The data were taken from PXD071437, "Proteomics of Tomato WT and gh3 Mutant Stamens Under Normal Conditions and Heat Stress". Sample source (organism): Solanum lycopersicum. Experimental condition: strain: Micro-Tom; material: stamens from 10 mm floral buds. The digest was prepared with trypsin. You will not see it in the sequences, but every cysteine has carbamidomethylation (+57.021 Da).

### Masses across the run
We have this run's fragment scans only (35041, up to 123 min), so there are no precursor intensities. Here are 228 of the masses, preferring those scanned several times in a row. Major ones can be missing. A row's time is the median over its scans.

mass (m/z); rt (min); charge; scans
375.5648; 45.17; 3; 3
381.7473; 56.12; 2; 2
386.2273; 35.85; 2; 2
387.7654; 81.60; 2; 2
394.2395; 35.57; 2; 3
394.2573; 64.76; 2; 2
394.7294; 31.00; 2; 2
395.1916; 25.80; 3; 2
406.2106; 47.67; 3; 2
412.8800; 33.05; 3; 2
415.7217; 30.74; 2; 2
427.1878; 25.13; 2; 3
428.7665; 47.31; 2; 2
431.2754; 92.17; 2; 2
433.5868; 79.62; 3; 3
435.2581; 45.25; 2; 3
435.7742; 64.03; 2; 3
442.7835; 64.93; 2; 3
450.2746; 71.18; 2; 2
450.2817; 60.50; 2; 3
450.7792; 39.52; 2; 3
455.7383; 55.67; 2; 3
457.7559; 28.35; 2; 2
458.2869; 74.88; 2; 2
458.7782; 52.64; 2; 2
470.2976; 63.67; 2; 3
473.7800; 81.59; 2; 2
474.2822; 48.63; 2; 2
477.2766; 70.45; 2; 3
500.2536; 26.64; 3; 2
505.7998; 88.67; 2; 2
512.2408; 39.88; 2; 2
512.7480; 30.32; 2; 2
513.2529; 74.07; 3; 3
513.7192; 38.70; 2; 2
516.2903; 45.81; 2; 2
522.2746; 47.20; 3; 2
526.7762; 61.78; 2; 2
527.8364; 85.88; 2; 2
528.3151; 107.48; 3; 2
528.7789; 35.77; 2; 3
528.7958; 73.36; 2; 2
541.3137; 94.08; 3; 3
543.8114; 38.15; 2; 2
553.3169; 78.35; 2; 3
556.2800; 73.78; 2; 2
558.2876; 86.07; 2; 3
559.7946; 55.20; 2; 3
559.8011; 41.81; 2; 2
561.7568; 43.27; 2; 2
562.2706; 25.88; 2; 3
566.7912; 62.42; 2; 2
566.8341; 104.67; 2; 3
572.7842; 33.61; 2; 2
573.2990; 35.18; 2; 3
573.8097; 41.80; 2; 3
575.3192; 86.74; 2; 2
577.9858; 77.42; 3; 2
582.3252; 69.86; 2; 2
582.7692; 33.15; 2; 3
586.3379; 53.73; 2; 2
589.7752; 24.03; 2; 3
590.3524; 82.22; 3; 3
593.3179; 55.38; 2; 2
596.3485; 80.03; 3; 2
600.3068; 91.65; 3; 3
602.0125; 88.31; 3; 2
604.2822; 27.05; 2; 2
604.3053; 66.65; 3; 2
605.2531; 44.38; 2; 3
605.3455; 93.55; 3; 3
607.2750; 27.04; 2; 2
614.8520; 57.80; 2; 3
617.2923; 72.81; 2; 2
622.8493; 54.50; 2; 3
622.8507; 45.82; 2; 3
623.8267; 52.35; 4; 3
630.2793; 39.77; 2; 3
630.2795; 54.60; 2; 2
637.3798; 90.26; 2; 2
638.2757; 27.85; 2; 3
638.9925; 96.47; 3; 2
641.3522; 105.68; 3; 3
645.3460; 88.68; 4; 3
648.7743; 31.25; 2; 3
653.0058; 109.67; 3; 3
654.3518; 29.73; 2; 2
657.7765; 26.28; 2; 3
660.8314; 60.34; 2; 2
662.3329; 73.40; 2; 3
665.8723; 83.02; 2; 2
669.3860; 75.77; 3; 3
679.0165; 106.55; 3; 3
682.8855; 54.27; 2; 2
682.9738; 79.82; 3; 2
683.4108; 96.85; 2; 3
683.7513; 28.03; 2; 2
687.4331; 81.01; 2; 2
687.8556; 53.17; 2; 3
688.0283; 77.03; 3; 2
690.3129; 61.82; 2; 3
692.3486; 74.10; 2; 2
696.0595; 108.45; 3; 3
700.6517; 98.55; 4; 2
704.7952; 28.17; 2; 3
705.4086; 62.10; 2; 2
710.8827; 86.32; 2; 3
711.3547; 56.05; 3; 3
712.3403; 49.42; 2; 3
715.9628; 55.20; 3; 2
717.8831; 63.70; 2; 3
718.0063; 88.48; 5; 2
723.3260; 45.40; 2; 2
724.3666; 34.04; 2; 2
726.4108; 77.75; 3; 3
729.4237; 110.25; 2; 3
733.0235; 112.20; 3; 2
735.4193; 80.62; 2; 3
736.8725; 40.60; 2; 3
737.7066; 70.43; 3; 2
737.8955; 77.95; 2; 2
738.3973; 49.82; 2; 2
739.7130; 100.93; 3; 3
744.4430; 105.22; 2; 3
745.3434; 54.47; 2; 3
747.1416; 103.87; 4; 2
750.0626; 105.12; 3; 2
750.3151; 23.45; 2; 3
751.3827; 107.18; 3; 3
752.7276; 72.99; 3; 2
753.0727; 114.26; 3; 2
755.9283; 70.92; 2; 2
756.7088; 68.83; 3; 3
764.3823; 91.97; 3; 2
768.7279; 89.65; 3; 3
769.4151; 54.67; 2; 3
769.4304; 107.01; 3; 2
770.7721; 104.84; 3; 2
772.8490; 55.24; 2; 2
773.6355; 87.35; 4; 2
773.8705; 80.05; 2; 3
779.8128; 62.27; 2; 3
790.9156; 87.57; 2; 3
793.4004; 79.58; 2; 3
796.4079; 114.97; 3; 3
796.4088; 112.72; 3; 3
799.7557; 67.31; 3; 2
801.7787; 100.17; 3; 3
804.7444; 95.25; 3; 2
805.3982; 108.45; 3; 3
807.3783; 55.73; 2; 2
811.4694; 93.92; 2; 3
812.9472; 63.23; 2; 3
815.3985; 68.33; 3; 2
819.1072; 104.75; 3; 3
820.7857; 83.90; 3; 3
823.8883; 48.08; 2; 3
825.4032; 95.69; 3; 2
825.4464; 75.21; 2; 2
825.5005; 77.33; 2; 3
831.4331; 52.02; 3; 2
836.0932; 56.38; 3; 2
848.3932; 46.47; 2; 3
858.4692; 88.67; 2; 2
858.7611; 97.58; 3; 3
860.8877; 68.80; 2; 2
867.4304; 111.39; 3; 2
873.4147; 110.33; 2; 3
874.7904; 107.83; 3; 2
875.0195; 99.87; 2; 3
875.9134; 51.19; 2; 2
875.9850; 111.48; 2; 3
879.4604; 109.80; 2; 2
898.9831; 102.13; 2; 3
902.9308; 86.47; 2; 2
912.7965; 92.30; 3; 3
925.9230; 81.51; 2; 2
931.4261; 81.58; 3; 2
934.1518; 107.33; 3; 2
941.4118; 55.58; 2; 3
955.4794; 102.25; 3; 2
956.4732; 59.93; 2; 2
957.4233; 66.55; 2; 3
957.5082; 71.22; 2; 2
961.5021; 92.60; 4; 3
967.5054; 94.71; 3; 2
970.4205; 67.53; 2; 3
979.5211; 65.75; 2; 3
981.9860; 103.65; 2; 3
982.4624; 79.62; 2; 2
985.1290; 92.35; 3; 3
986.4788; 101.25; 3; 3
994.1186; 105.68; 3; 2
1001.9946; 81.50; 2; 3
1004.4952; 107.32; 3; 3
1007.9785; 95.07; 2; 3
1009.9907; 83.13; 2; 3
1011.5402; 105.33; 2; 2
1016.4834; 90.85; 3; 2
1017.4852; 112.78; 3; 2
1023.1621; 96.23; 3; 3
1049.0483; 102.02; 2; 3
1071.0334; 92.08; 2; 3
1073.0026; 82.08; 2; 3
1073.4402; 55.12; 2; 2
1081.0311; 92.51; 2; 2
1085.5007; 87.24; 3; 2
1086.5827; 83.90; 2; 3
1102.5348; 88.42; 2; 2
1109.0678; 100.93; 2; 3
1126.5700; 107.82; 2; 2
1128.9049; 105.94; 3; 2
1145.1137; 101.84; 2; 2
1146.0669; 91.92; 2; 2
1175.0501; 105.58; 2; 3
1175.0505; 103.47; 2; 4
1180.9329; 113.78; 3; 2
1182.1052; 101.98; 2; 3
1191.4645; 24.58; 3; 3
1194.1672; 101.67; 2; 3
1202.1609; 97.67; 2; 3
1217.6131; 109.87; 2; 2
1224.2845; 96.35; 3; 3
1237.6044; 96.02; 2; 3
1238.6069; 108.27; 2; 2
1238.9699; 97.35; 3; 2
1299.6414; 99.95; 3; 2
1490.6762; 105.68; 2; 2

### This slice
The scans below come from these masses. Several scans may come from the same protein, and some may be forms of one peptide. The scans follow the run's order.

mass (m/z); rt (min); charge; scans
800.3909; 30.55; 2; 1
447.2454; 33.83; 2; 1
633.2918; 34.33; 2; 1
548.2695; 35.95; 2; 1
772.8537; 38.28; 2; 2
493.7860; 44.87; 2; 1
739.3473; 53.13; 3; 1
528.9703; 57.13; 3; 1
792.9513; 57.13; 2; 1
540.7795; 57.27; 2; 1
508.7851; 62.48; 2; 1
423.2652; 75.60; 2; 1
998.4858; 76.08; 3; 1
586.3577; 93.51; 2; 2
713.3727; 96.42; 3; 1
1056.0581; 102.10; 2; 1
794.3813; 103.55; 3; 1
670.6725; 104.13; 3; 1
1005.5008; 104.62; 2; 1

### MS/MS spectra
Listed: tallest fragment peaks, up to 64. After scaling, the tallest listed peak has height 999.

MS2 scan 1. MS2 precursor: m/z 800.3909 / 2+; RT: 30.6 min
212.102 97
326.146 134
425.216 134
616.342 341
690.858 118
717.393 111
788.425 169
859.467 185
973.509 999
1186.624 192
Potential peptides: unknown

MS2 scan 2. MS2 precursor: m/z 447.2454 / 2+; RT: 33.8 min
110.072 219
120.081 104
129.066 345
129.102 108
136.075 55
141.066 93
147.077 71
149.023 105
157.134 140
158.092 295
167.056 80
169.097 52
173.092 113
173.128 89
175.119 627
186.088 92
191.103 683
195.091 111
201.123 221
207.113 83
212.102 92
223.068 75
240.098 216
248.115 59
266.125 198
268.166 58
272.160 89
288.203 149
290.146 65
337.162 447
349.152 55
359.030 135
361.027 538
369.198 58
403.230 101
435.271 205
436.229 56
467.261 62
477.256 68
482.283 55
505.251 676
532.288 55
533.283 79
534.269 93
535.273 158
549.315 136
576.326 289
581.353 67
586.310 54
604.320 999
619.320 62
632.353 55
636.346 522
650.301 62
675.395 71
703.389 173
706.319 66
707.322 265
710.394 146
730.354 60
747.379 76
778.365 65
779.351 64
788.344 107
Potential peptides:
1) HGAAPAVVTA 99%
Identified fragments: 604.32: b7 | 191.10: y2 | 505.25: b6 | 337.16: b4 | 576.33: a7 | 110.07: H immonium | 266.13: b3 | 703.39: b8 | 173.09: y2-H2O | 272.16: y3-H2O | 675.40: a8 | 477.26: a6 | 248.12: b3-H2O | 268.17: internal-PAV | 586.31: b7-H2O
Looks chimeric with: ALEVIHGR/2 at m/z 447.76, with 175.12: y1 | 369.20: y3 | 482.28: y4 | 581.35: y5 | 710.39: y6

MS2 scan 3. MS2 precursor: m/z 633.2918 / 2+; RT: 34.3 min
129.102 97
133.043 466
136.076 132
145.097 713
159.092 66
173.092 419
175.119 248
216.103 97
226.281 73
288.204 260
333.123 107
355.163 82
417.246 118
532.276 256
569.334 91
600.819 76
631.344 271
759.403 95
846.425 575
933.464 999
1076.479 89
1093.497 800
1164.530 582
Potential peptides:
1) TAM(ox)NM(ox)YPHIR 55%
Identified fragments: 1093.50: y8 | 145.10: a2 | 1164.53: y9 | 173.09: b2 | 288.20: y2 | 175.12: y1 | 136.08: Y immonium | 333.12: internal-AM(ox)N

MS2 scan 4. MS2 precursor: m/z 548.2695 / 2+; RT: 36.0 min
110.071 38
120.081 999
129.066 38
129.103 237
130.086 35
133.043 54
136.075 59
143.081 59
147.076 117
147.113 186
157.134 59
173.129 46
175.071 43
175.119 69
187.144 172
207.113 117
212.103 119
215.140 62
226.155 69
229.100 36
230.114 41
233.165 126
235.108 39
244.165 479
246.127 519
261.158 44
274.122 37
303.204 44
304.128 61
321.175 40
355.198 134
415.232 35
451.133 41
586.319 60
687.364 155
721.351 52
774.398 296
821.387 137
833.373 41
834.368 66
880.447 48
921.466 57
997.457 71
Potential peptides:
1) SSFSTGGVEPK 99%
Identified fragments: 120.08: F immonium | 244.17: y2 | 774.40: y8 | 129.10: y1-H2O | 147.11: y1 | 687.36: y7 | 355.20: y3-H2O | 207.11: internal-SF-CO | 147.08: a2 | 226.16: y2-H2O | 834.37: b9-H2O | 304.13: b3-H2O | 586.32: y6 | 921.47: y9 | 175.07: b2 | 235.11: internal-SF | 130.09: y1-NH3

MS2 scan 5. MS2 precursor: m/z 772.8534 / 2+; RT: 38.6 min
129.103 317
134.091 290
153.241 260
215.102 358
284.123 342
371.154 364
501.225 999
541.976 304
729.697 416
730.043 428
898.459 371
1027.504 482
Potential peptides:
1) (ac)-ATSSEEGQVIGCHK 90%
Identified fragments: 501.23: y4 | 1027.50: y9 | 898.46: y8 | 371.15: b4-H2O | 215.10: b2 | 284.12: b3-H2O | 129.10: y1-H2O

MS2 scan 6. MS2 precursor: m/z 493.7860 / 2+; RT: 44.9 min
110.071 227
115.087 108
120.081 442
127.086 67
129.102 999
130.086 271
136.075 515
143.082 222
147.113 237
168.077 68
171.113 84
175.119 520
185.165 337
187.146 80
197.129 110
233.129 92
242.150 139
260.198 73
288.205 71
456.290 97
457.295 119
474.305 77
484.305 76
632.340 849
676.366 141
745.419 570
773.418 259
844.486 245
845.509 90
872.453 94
Potential peptides:
1) AAVITENLR 99%
Identified fragments: 632.34: y5 | 745.42: y6 | 175.12: y1 | 844.49: y7 | 143.08: b2 | 242.15: b3 | 115.09: a2 | 456.29: b5 | 288.21: y2

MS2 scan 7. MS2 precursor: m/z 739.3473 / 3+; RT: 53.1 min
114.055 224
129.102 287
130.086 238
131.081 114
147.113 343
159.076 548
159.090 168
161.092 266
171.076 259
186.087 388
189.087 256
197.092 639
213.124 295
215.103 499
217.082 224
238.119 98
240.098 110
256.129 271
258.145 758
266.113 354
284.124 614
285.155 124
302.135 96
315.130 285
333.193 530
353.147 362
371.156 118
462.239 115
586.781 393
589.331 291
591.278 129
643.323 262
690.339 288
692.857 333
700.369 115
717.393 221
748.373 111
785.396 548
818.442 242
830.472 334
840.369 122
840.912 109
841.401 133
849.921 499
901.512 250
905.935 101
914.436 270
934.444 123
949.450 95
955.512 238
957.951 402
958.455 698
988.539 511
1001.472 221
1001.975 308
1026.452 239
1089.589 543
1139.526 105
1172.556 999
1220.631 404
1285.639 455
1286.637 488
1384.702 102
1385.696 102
Potential peptides:
1) (ac)-ATSSEEGQVIGCHKVEEWK 99%
Identified fragments: 1172.56: y9 | 958.46: y16 2+ isotope | 197.09: b2-H2O | 284.12: b3-H2O | 785.40: y13 2+ | 333.19: y2 | 215.10: b2 | 849.92: y14 2+ | 1286.64: y10 isotope | 1285.64: y10 | 957.95: y16 2+ | 586.78: y9 2+ | 186.09: internal-GQ | 147.11: y1 | 692.86: y11 2+ | 1001.98: y17 2+ isotope | 129.10: y1-H2O | 315.13: internal-EGQ | 914.44: y15 2+ | 161.09: internal-TS-CO | 643.32: y10 2+ | 171.08: internal-TS-H2O | 189.09: internal-TS | 818.44: y6 | 130.09: y1-NH3 | 114.06: b1 | 217.08: internal-SE | 1001.47: y17 2+ | 159.09: W immonium | 841.40: y14-NH3 2+ | 591.28: y4 | 285.16: internal-GQV | 371.16: b4-H2O | 462.24: y3 | 748.37: y12-NH3 2+ | 840.91: y14-H2O 2+ | 1385.70: y11 isotope | 1384.70: y11 | 905.94: y15-NH3 2+ | 302.14: b3 | 949.45: y16-NH3 2+

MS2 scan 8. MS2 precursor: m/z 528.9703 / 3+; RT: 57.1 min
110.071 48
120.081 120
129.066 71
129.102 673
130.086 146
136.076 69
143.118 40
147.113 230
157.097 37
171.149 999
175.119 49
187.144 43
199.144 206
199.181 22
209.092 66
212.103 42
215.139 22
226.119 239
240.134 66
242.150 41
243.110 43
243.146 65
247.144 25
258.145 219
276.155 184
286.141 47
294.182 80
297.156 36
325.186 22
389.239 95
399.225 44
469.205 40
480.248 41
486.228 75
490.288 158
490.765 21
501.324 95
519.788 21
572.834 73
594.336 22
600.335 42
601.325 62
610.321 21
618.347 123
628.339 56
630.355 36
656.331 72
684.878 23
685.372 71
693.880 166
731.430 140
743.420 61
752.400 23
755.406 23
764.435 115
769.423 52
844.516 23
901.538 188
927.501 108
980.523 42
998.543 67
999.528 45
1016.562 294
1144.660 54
Potential peptides:
1) VVGANKDGLLQTIEK 99%
Identified fragments: 171.15: a2 | 129.10: y1-H2O | 1016.56: y9 | 147.11: y1 | 258.15: y2-H2O | 199.14: b2 | 901.54: y8 | 276.16: y2 | 693.88: y13 2+ | 490.29: y4 | 130.09: y1-NH3 | 731.43: y6 | 618.35: y5 | 389.24: y3 | 572.83: y10 2+ | 685.37: y13-NH3 2+ | 129.07: internal-GA | 998.54: y9-H2O | 243.15: internal-NK | 601.33: y5-NH3 | 743.42: y14 2+ | 1144.66: y10 | 286.14: internal-DGL | 999.53: y9-NH3 | 399.23: internal-DGLL | 187.14: internal-TI-CO | 243.11: internal-GAN | 600.34: y5-H2O | 242.15: internal-LQ | 157.10: internal-VG | 684.88: y13-H2O 2+ | 844.52: y7 | 215.14: internal-TI

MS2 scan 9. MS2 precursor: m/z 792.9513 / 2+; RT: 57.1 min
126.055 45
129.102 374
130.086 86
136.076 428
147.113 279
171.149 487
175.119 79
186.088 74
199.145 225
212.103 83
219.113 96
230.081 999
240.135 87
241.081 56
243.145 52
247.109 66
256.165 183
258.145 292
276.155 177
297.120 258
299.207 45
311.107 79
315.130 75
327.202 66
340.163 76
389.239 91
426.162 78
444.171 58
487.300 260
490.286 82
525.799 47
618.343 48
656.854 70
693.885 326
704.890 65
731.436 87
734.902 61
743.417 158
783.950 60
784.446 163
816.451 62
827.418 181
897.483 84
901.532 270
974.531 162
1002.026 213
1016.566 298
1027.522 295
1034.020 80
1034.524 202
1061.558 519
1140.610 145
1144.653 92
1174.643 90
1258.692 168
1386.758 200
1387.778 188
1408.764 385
Same neutral mass as scan 8, in a different charge state and at about the same time. Recurring here: that scan's y4, y5, y6, y8, y9, y10, y13 2+ and y14 2+.
Potential peptides:
1) VVGANKDGLLQTIEK 99%
Identified fragments: 171.15: a2 | 129.10: y1-H2O | 693.89: y13 2+ | 1016.57: y9 | 258.15: y2-H2O | 147.11: y1 | 901.53: y8 | 199.15: b2 | 1386.76: y13 | 256.17: b3 | 276.16: y2 | 1258.69: y11 | 784.45: p-NH3 2+ | 743.42: y14 2+ | 1144.65: y10 | 389.24: y3 | 731.44: y6 | 130.09: y1-NH3 | 490.29: y4 | 656.85: y12-NH3 2+ | 327.20: b4 | 734.90: y14-NH3 2+ | 783.95: p-H2O 2+ | 618.34: y5 | 299.21: a4
Looks chimeric with: YM(ox)PNQAM(ox)TPHISGTTIDAQLR/3 at m/z 793.05, with 175.12: y1 | 311.11: b2 | 487.30: y4 | 974.53: y9 | 1061.56: y10 | 1174.64: y11

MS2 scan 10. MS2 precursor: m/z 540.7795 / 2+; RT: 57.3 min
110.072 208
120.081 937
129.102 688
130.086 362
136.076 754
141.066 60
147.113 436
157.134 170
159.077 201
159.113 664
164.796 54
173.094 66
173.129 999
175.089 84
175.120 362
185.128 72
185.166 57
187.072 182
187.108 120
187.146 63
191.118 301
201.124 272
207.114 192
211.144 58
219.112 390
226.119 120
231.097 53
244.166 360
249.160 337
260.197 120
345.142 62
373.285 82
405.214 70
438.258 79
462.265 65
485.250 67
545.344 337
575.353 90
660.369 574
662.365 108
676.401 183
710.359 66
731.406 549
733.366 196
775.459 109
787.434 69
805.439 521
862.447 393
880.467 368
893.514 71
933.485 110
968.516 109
Potential peptides: none found

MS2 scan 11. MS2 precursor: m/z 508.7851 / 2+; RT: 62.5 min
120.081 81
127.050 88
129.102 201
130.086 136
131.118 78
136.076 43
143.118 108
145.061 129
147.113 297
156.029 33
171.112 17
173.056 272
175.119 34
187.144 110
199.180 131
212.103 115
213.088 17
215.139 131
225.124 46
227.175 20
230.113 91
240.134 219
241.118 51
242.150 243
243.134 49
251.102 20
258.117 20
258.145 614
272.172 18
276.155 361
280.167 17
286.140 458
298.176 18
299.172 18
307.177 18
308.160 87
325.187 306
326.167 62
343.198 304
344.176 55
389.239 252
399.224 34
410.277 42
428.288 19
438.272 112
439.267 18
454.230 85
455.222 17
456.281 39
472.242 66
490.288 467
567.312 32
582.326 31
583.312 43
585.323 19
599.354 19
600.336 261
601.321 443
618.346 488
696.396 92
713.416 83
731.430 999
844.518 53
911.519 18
Compared with scan 9, this peptide measures about 568.33 Da lighter. Shared peaks include scan 9's y1, y2, y3, y4, y5 and y6.
Potential peptides:
1) DGLLQTIEK 99%
Identified fragments: 731.43: y6 | 258.15: a3 | 618.35: y5 | 490.29: y4 | 286.14: b3 | 601.32: y5-NH3 | 276.16: y2 | 325.19: internal-LQT-H2O | 343.20: internal-LQT | 147.11: y1 | 173.06: b2 | 600.34: y5-H2O | 389.24: y3 | 242.15: internal-LQ | 129.10: y1-H2O | 130.09: y1-NH3 | 215.14: internal-TI | 199.18: internal-LL-CO | 145.06: a2 | 212.10: internal-QT-H2O | 187.14: internal-TI-CO | 143.12: internal-GL-CO | 230.11: internal-QT | 713.42: y6-H2O | 472.24: internal-QTIE | 844.52: y7 | 243.13: internal-IE | 225.12: internal-IE-H2O | 456.28: internal-LLQT | 399.22: b4 | 227.18: internal-LL | 171.11: internal-GL

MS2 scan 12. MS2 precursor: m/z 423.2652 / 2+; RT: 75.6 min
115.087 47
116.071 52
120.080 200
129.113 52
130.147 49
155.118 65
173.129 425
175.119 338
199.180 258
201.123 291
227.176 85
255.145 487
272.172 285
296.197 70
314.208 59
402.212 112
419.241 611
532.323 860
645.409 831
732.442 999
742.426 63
Potential peptides:
1) LSLIFPR 99%
Identified fragments: 732.44: y6 | 532.32: y4 | 645.41: y5 | 419.24: y3 | 255.15: y2-NH3 | 173.13: a2 | 175.12: y1 | 201.12: b2 | 272.17: y2 | 199.18: internal-LI-CO | 120.08: F immonium | 402.21: y3-NH3 | 227.18: internal-LI | 296.20: b3-H2O | 314.21: b3 | 129.11: R immonium

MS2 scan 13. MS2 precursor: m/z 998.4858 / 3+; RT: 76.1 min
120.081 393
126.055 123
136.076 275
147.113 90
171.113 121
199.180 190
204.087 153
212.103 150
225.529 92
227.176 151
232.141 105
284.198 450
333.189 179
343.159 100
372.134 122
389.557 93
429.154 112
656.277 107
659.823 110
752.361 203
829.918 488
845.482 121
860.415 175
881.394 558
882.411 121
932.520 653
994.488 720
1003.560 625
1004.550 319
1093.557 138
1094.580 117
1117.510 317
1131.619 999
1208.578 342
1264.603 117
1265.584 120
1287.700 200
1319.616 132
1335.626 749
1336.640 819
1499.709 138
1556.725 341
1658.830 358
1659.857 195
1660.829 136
Potential peptides:
1) KPAESEFAQEFAPNCGVQASSLAQITGR 90%
Identified fragments: 1131.62: y11 | 1336.64: b12 isotope | 1335.63: b12 | 994.49: y19-H2O 2+ | 932.52: y9 | 1003.56: y10 | 829.92: y16 2+ | 120.08: F immonium | 1658.83: y16 | 1117.51: b10 | 1287.70: y13 | 333.19: y3 | 860.42: b8 | 212.10: internal-PN | 372.13: internal-PNC | 845.48: y8 | 1265.58: b24-H2O 2+ | 1264.60: b11 | 429.15: internal-PNCG | 232.14: y2

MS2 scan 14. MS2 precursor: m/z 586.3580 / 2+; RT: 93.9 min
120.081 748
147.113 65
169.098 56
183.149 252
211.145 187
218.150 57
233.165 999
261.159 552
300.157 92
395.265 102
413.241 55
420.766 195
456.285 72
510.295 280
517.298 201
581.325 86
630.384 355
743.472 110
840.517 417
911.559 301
Potential peptides:
1) FIAPILADIAK 99%
Identified fragments: 233.17: a2 | 120.08: F immonium | 261.16: b2 | 840.52: y8 | 630.38: y6 | 911.56: y9 | 510.30: internal-PILAD | 183.15: internal-PI-CO | 517.30: y5 | 420.77: y8 2+ | 211.15: internal-PI | 743.47: y7 | 395.27: internal-IAPI | 300.16: internal-LAD | 456.29: y9 2+ | 147.11: y1 | 218.15: y2 | 169.10: internal-AP | 413.24: internal-ILAD

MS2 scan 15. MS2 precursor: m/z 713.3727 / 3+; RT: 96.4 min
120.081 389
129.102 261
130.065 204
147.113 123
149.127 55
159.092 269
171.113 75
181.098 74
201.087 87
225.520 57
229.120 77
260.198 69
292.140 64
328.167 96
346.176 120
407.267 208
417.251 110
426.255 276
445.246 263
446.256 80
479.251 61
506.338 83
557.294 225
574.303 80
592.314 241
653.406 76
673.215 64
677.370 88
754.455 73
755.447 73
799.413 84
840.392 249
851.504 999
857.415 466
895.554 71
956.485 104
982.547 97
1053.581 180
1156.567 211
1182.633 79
Potential peptides:
1) KVAEEWNVEAMPTFVFIK 99%
Identified fragments: 851.50: y7 | 857.42: b7 | 120.08: F immonium | 426.26: y7 2+ | 159.09: W immonium | 445.25: internal-PTFV | 129.10: y1-H2O | 840.39: b7-NH3 | 592.31: internal-PTFVF | 557.29: b5 | 1156.57: b10 | 407.27: y3 | 1053.58: y9 | 147.11: y1 | 346.18: internal-PTF | 417.25: y7-H2O 2+ | 956.49: b8 | 982.55: y8 | 328.17: internal-PTF-H2O | 201.09: internal-AE | 506.34: y4 | 1182.63: y10 | 229.12: internal-VE | 653.41: y5 | 171.11: internal-VA | 754.46: y6 | 260.20: y2

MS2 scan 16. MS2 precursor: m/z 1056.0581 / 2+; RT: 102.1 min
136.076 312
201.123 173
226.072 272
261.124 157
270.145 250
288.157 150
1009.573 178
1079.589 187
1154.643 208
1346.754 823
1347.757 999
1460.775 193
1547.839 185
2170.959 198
Potential peptides:
1) LSSLYSNPGLACLALQYIK 90%
Identified fragments: 1347.76: y12 isotope | 1346.75: y12 | 136.08: Y immonium | 270.15: b3-H2O | 1460.78: y13 | 1079.59: y9 | 1547.84: y14 | 201.12: b2 | 288.16: b3

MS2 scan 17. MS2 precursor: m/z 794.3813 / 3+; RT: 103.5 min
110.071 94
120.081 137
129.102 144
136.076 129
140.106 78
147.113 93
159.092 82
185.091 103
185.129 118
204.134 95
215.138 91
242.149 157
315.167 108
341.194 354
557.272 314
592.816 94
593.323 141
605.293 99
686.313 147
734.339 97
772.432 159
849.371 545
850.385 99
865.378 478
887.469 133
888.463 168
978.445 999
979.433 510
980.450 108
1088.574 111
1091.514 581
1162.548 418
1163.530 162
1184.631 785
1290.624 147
Potential peptides:
1) DFDKVEMILQALEYESEHGK 99%
Identified fragments: 978.45: b8 | 1091.51: y9 | 849.37: y7 | 865.38: b7 | 1162.55: y10 | 341.19: y3 | 557.27: y5 | 242.15: internal-LQ | 686.31: y6 | 1290.62: b11 | 129.10: y1-H2O | 120.08: F immonium | 136.08: Y immonium | 185.13: internal-AL | 605.29: b5 | 734.34: b6 | 204.13: y2 | 110.07: H immonium | 147.11: y1

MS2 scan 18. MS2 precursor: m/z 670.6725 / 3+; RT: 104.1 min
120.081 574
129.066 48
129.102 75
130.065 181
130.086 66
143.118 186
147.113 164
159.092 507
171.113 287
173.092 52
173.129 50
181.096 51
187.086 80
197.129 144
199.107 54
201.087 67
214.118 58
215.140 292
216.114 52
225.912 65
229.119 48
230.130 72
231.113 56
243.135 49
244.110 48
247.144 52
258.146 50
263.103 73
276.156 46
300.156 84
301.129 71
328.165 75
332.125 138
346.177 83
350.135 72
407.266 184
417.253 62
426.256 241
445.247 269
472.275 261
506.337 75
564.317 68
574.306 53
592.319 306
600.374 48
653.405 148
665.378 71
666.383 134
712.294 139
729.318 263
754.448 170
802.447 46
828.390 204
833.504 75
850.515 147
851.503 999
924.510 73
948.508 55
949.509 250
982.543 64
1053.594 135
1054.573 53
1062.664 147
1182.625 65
Against scan 15, the neutral mass is about 128.10 Da lighter. Shared peaks include scan 15's y4, y5, y6, y7, y7 2+, y8, y9 and y10. Shifted by that mass: scan 15's b7 to 729.32 (b6 here), b8 to 828.39 (b7 here).
Potential peptides:
1) VAEEWNVEAMPTFVFIK 99%
Identified fragments: 851.50: y7 | 120.08: F immonium | 159.09: W immonium | 592.32: internal-PTFVF | 171.11: b2 | 445.25: internal-PTFV | 729.32: b6 | 426.26: y7 2+ | 828.39: b7 | 143.12: a2 | 407.27: y3 | 754.45: y6 | 147.11: y1 | 653.41: y5 | 712.29: b6-NH3 | 1053.59: y9 | 300.16: b3 | 346.18: internal-PTF | 129.10: y1-H2O | 328.17: internal-PTF-H2O | 506.34: y4 | 833.50: y7-H2O | 301.13: internal-WN | 201.09: internal-AE | 130.09: y1-NH3 | 1182.63: y10 | 982.54: y8 | 417.25: y7-H2O 2+ | 214.12: internal-NV | 199.11: internal-PT | 173.09: internal-AE-CO | 247.14: internal-FV | 181.10: internal-PT-H2O | 229.12: internal-VE

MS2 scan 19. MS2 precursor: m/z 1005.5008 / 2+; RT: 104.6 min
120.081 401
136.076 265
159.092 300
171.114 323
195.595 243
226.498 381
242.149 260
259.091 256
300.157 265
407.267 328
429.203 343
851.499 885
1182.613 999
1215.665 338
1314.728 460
The same neutral mass as scan 18, in a different charge state and at about the same time. Recurring here: scan 18's b2, b3, y3, y7 and y10.
Potential peptides:
1) VAEEWNVEAMPTFVFIK 90%
Identified fragments: 1182.61: y10 | 851.50: y7 | 120.08: F immonium | 429.20: b4 | 407.27: y3 | 171.11: b2 | 159.09: W immonium | 300.16: b3 | 259.09: internal-EE

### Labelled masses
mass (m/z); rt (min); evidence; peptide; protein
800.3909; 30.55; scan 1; no label; -
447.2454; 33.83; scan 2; HGAAPAVVTA; Thioredoxin domain-containing protein (A0A3Q7GB48)
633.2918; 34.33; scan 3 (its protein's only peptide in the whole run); TAM(ox)NM(ox)YPHIR (uncertain); DNA polymerase PolI-like B (A0A3Q7HI76), if the peptide is right (rests on one peptide)
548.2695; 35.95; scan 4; SSFSTGGVEPK; Uncharacterized protein (A0A3Q7HF41)
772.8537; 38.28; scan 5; (ac)-ATSSEEGQVIGCHK; Thioredoxin domain-containing protein (A0A3Q7GB48)
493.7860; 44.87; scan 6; AAVITENLR; NB-ARC domain-containing protein (A0A3Q7J0E4)
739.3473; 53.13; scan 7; (ac)-ATSSEEGQVIGCHKVEEWK; Thioredoxin domain-containing protein (A0A3Q7GB48)
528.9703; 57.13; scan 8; VVGANKDGLLQTIEK; Thioredoxin domain-containing protein (A0A3Q7GB48)
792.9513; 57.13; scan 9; VVGANKDGLLQTIEK; Thioredoxin domain-containing protein (A0A3Q7GB48)
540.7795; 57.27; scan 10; no label; -
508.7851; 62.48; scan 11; DGLLQTIEK; Thioredoxin domain-containing protein (A0A3Q7GB48)
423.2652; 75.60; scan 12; LSLIFPR; NB-ARC domain-containing protein (A0A3Q7J0E4)
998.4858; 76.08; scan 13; KPAESEFAQEFAPNCGVQASSLAQITGR; Uncharacterized protein (A0A3Q7HF41)
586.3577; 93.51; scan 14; FIAPILADIAK; Thioredoxin domain-containing protein (A0A3Q7GB48)
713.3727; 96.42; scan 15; KVAEEWNVEAMPTFVFIK; Thioredoxin domain-containing protein (A0A3Q7GB48)
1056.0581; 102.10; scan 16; LSSLYSNPGLACLALQYIK; Uncharacterized protein (A0A3Q7HF41)
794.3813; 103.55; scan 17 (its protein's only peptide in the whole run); DFDKVEMILQALEYESEHGK; 5'-deoxynucleotidase (A0A3Q7GEZ1) (rests on one peptide)
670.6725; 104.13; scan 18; VAEEWNVEAMPTFVFIK; Thioredoxin domain-containing protein (A0A3Q7GB48)
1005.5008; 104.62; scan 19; VAEEWNVEAMPTFVFIK; Thioredoxin domain-containing protein (A0A3Q7GB48)

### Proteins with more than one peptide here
- Scans 2, 5, 7, 8, 9, 11, 14, 15, 18 and 19: 8 peptides of Thioredoxin domain-containing protein (A0A3Q7GB48). These scans cover residues 2-20, 47-57, 74-91 and 99-123 of its 123 residues.
- Scans 4, 13 and 16: 3 peptides of Uncharacterized protein (LOC101261728, A0A3Q7HF41). These scans cover residues 47-65, 81-108 and 171-181 of its 224 residues.
- Scans 6 and 12: 2 peptides of NB-ARC domain-containing protein (A0A3Q7J0E4). These scans cover residues 99-107 and 226-232 of its 719 residues.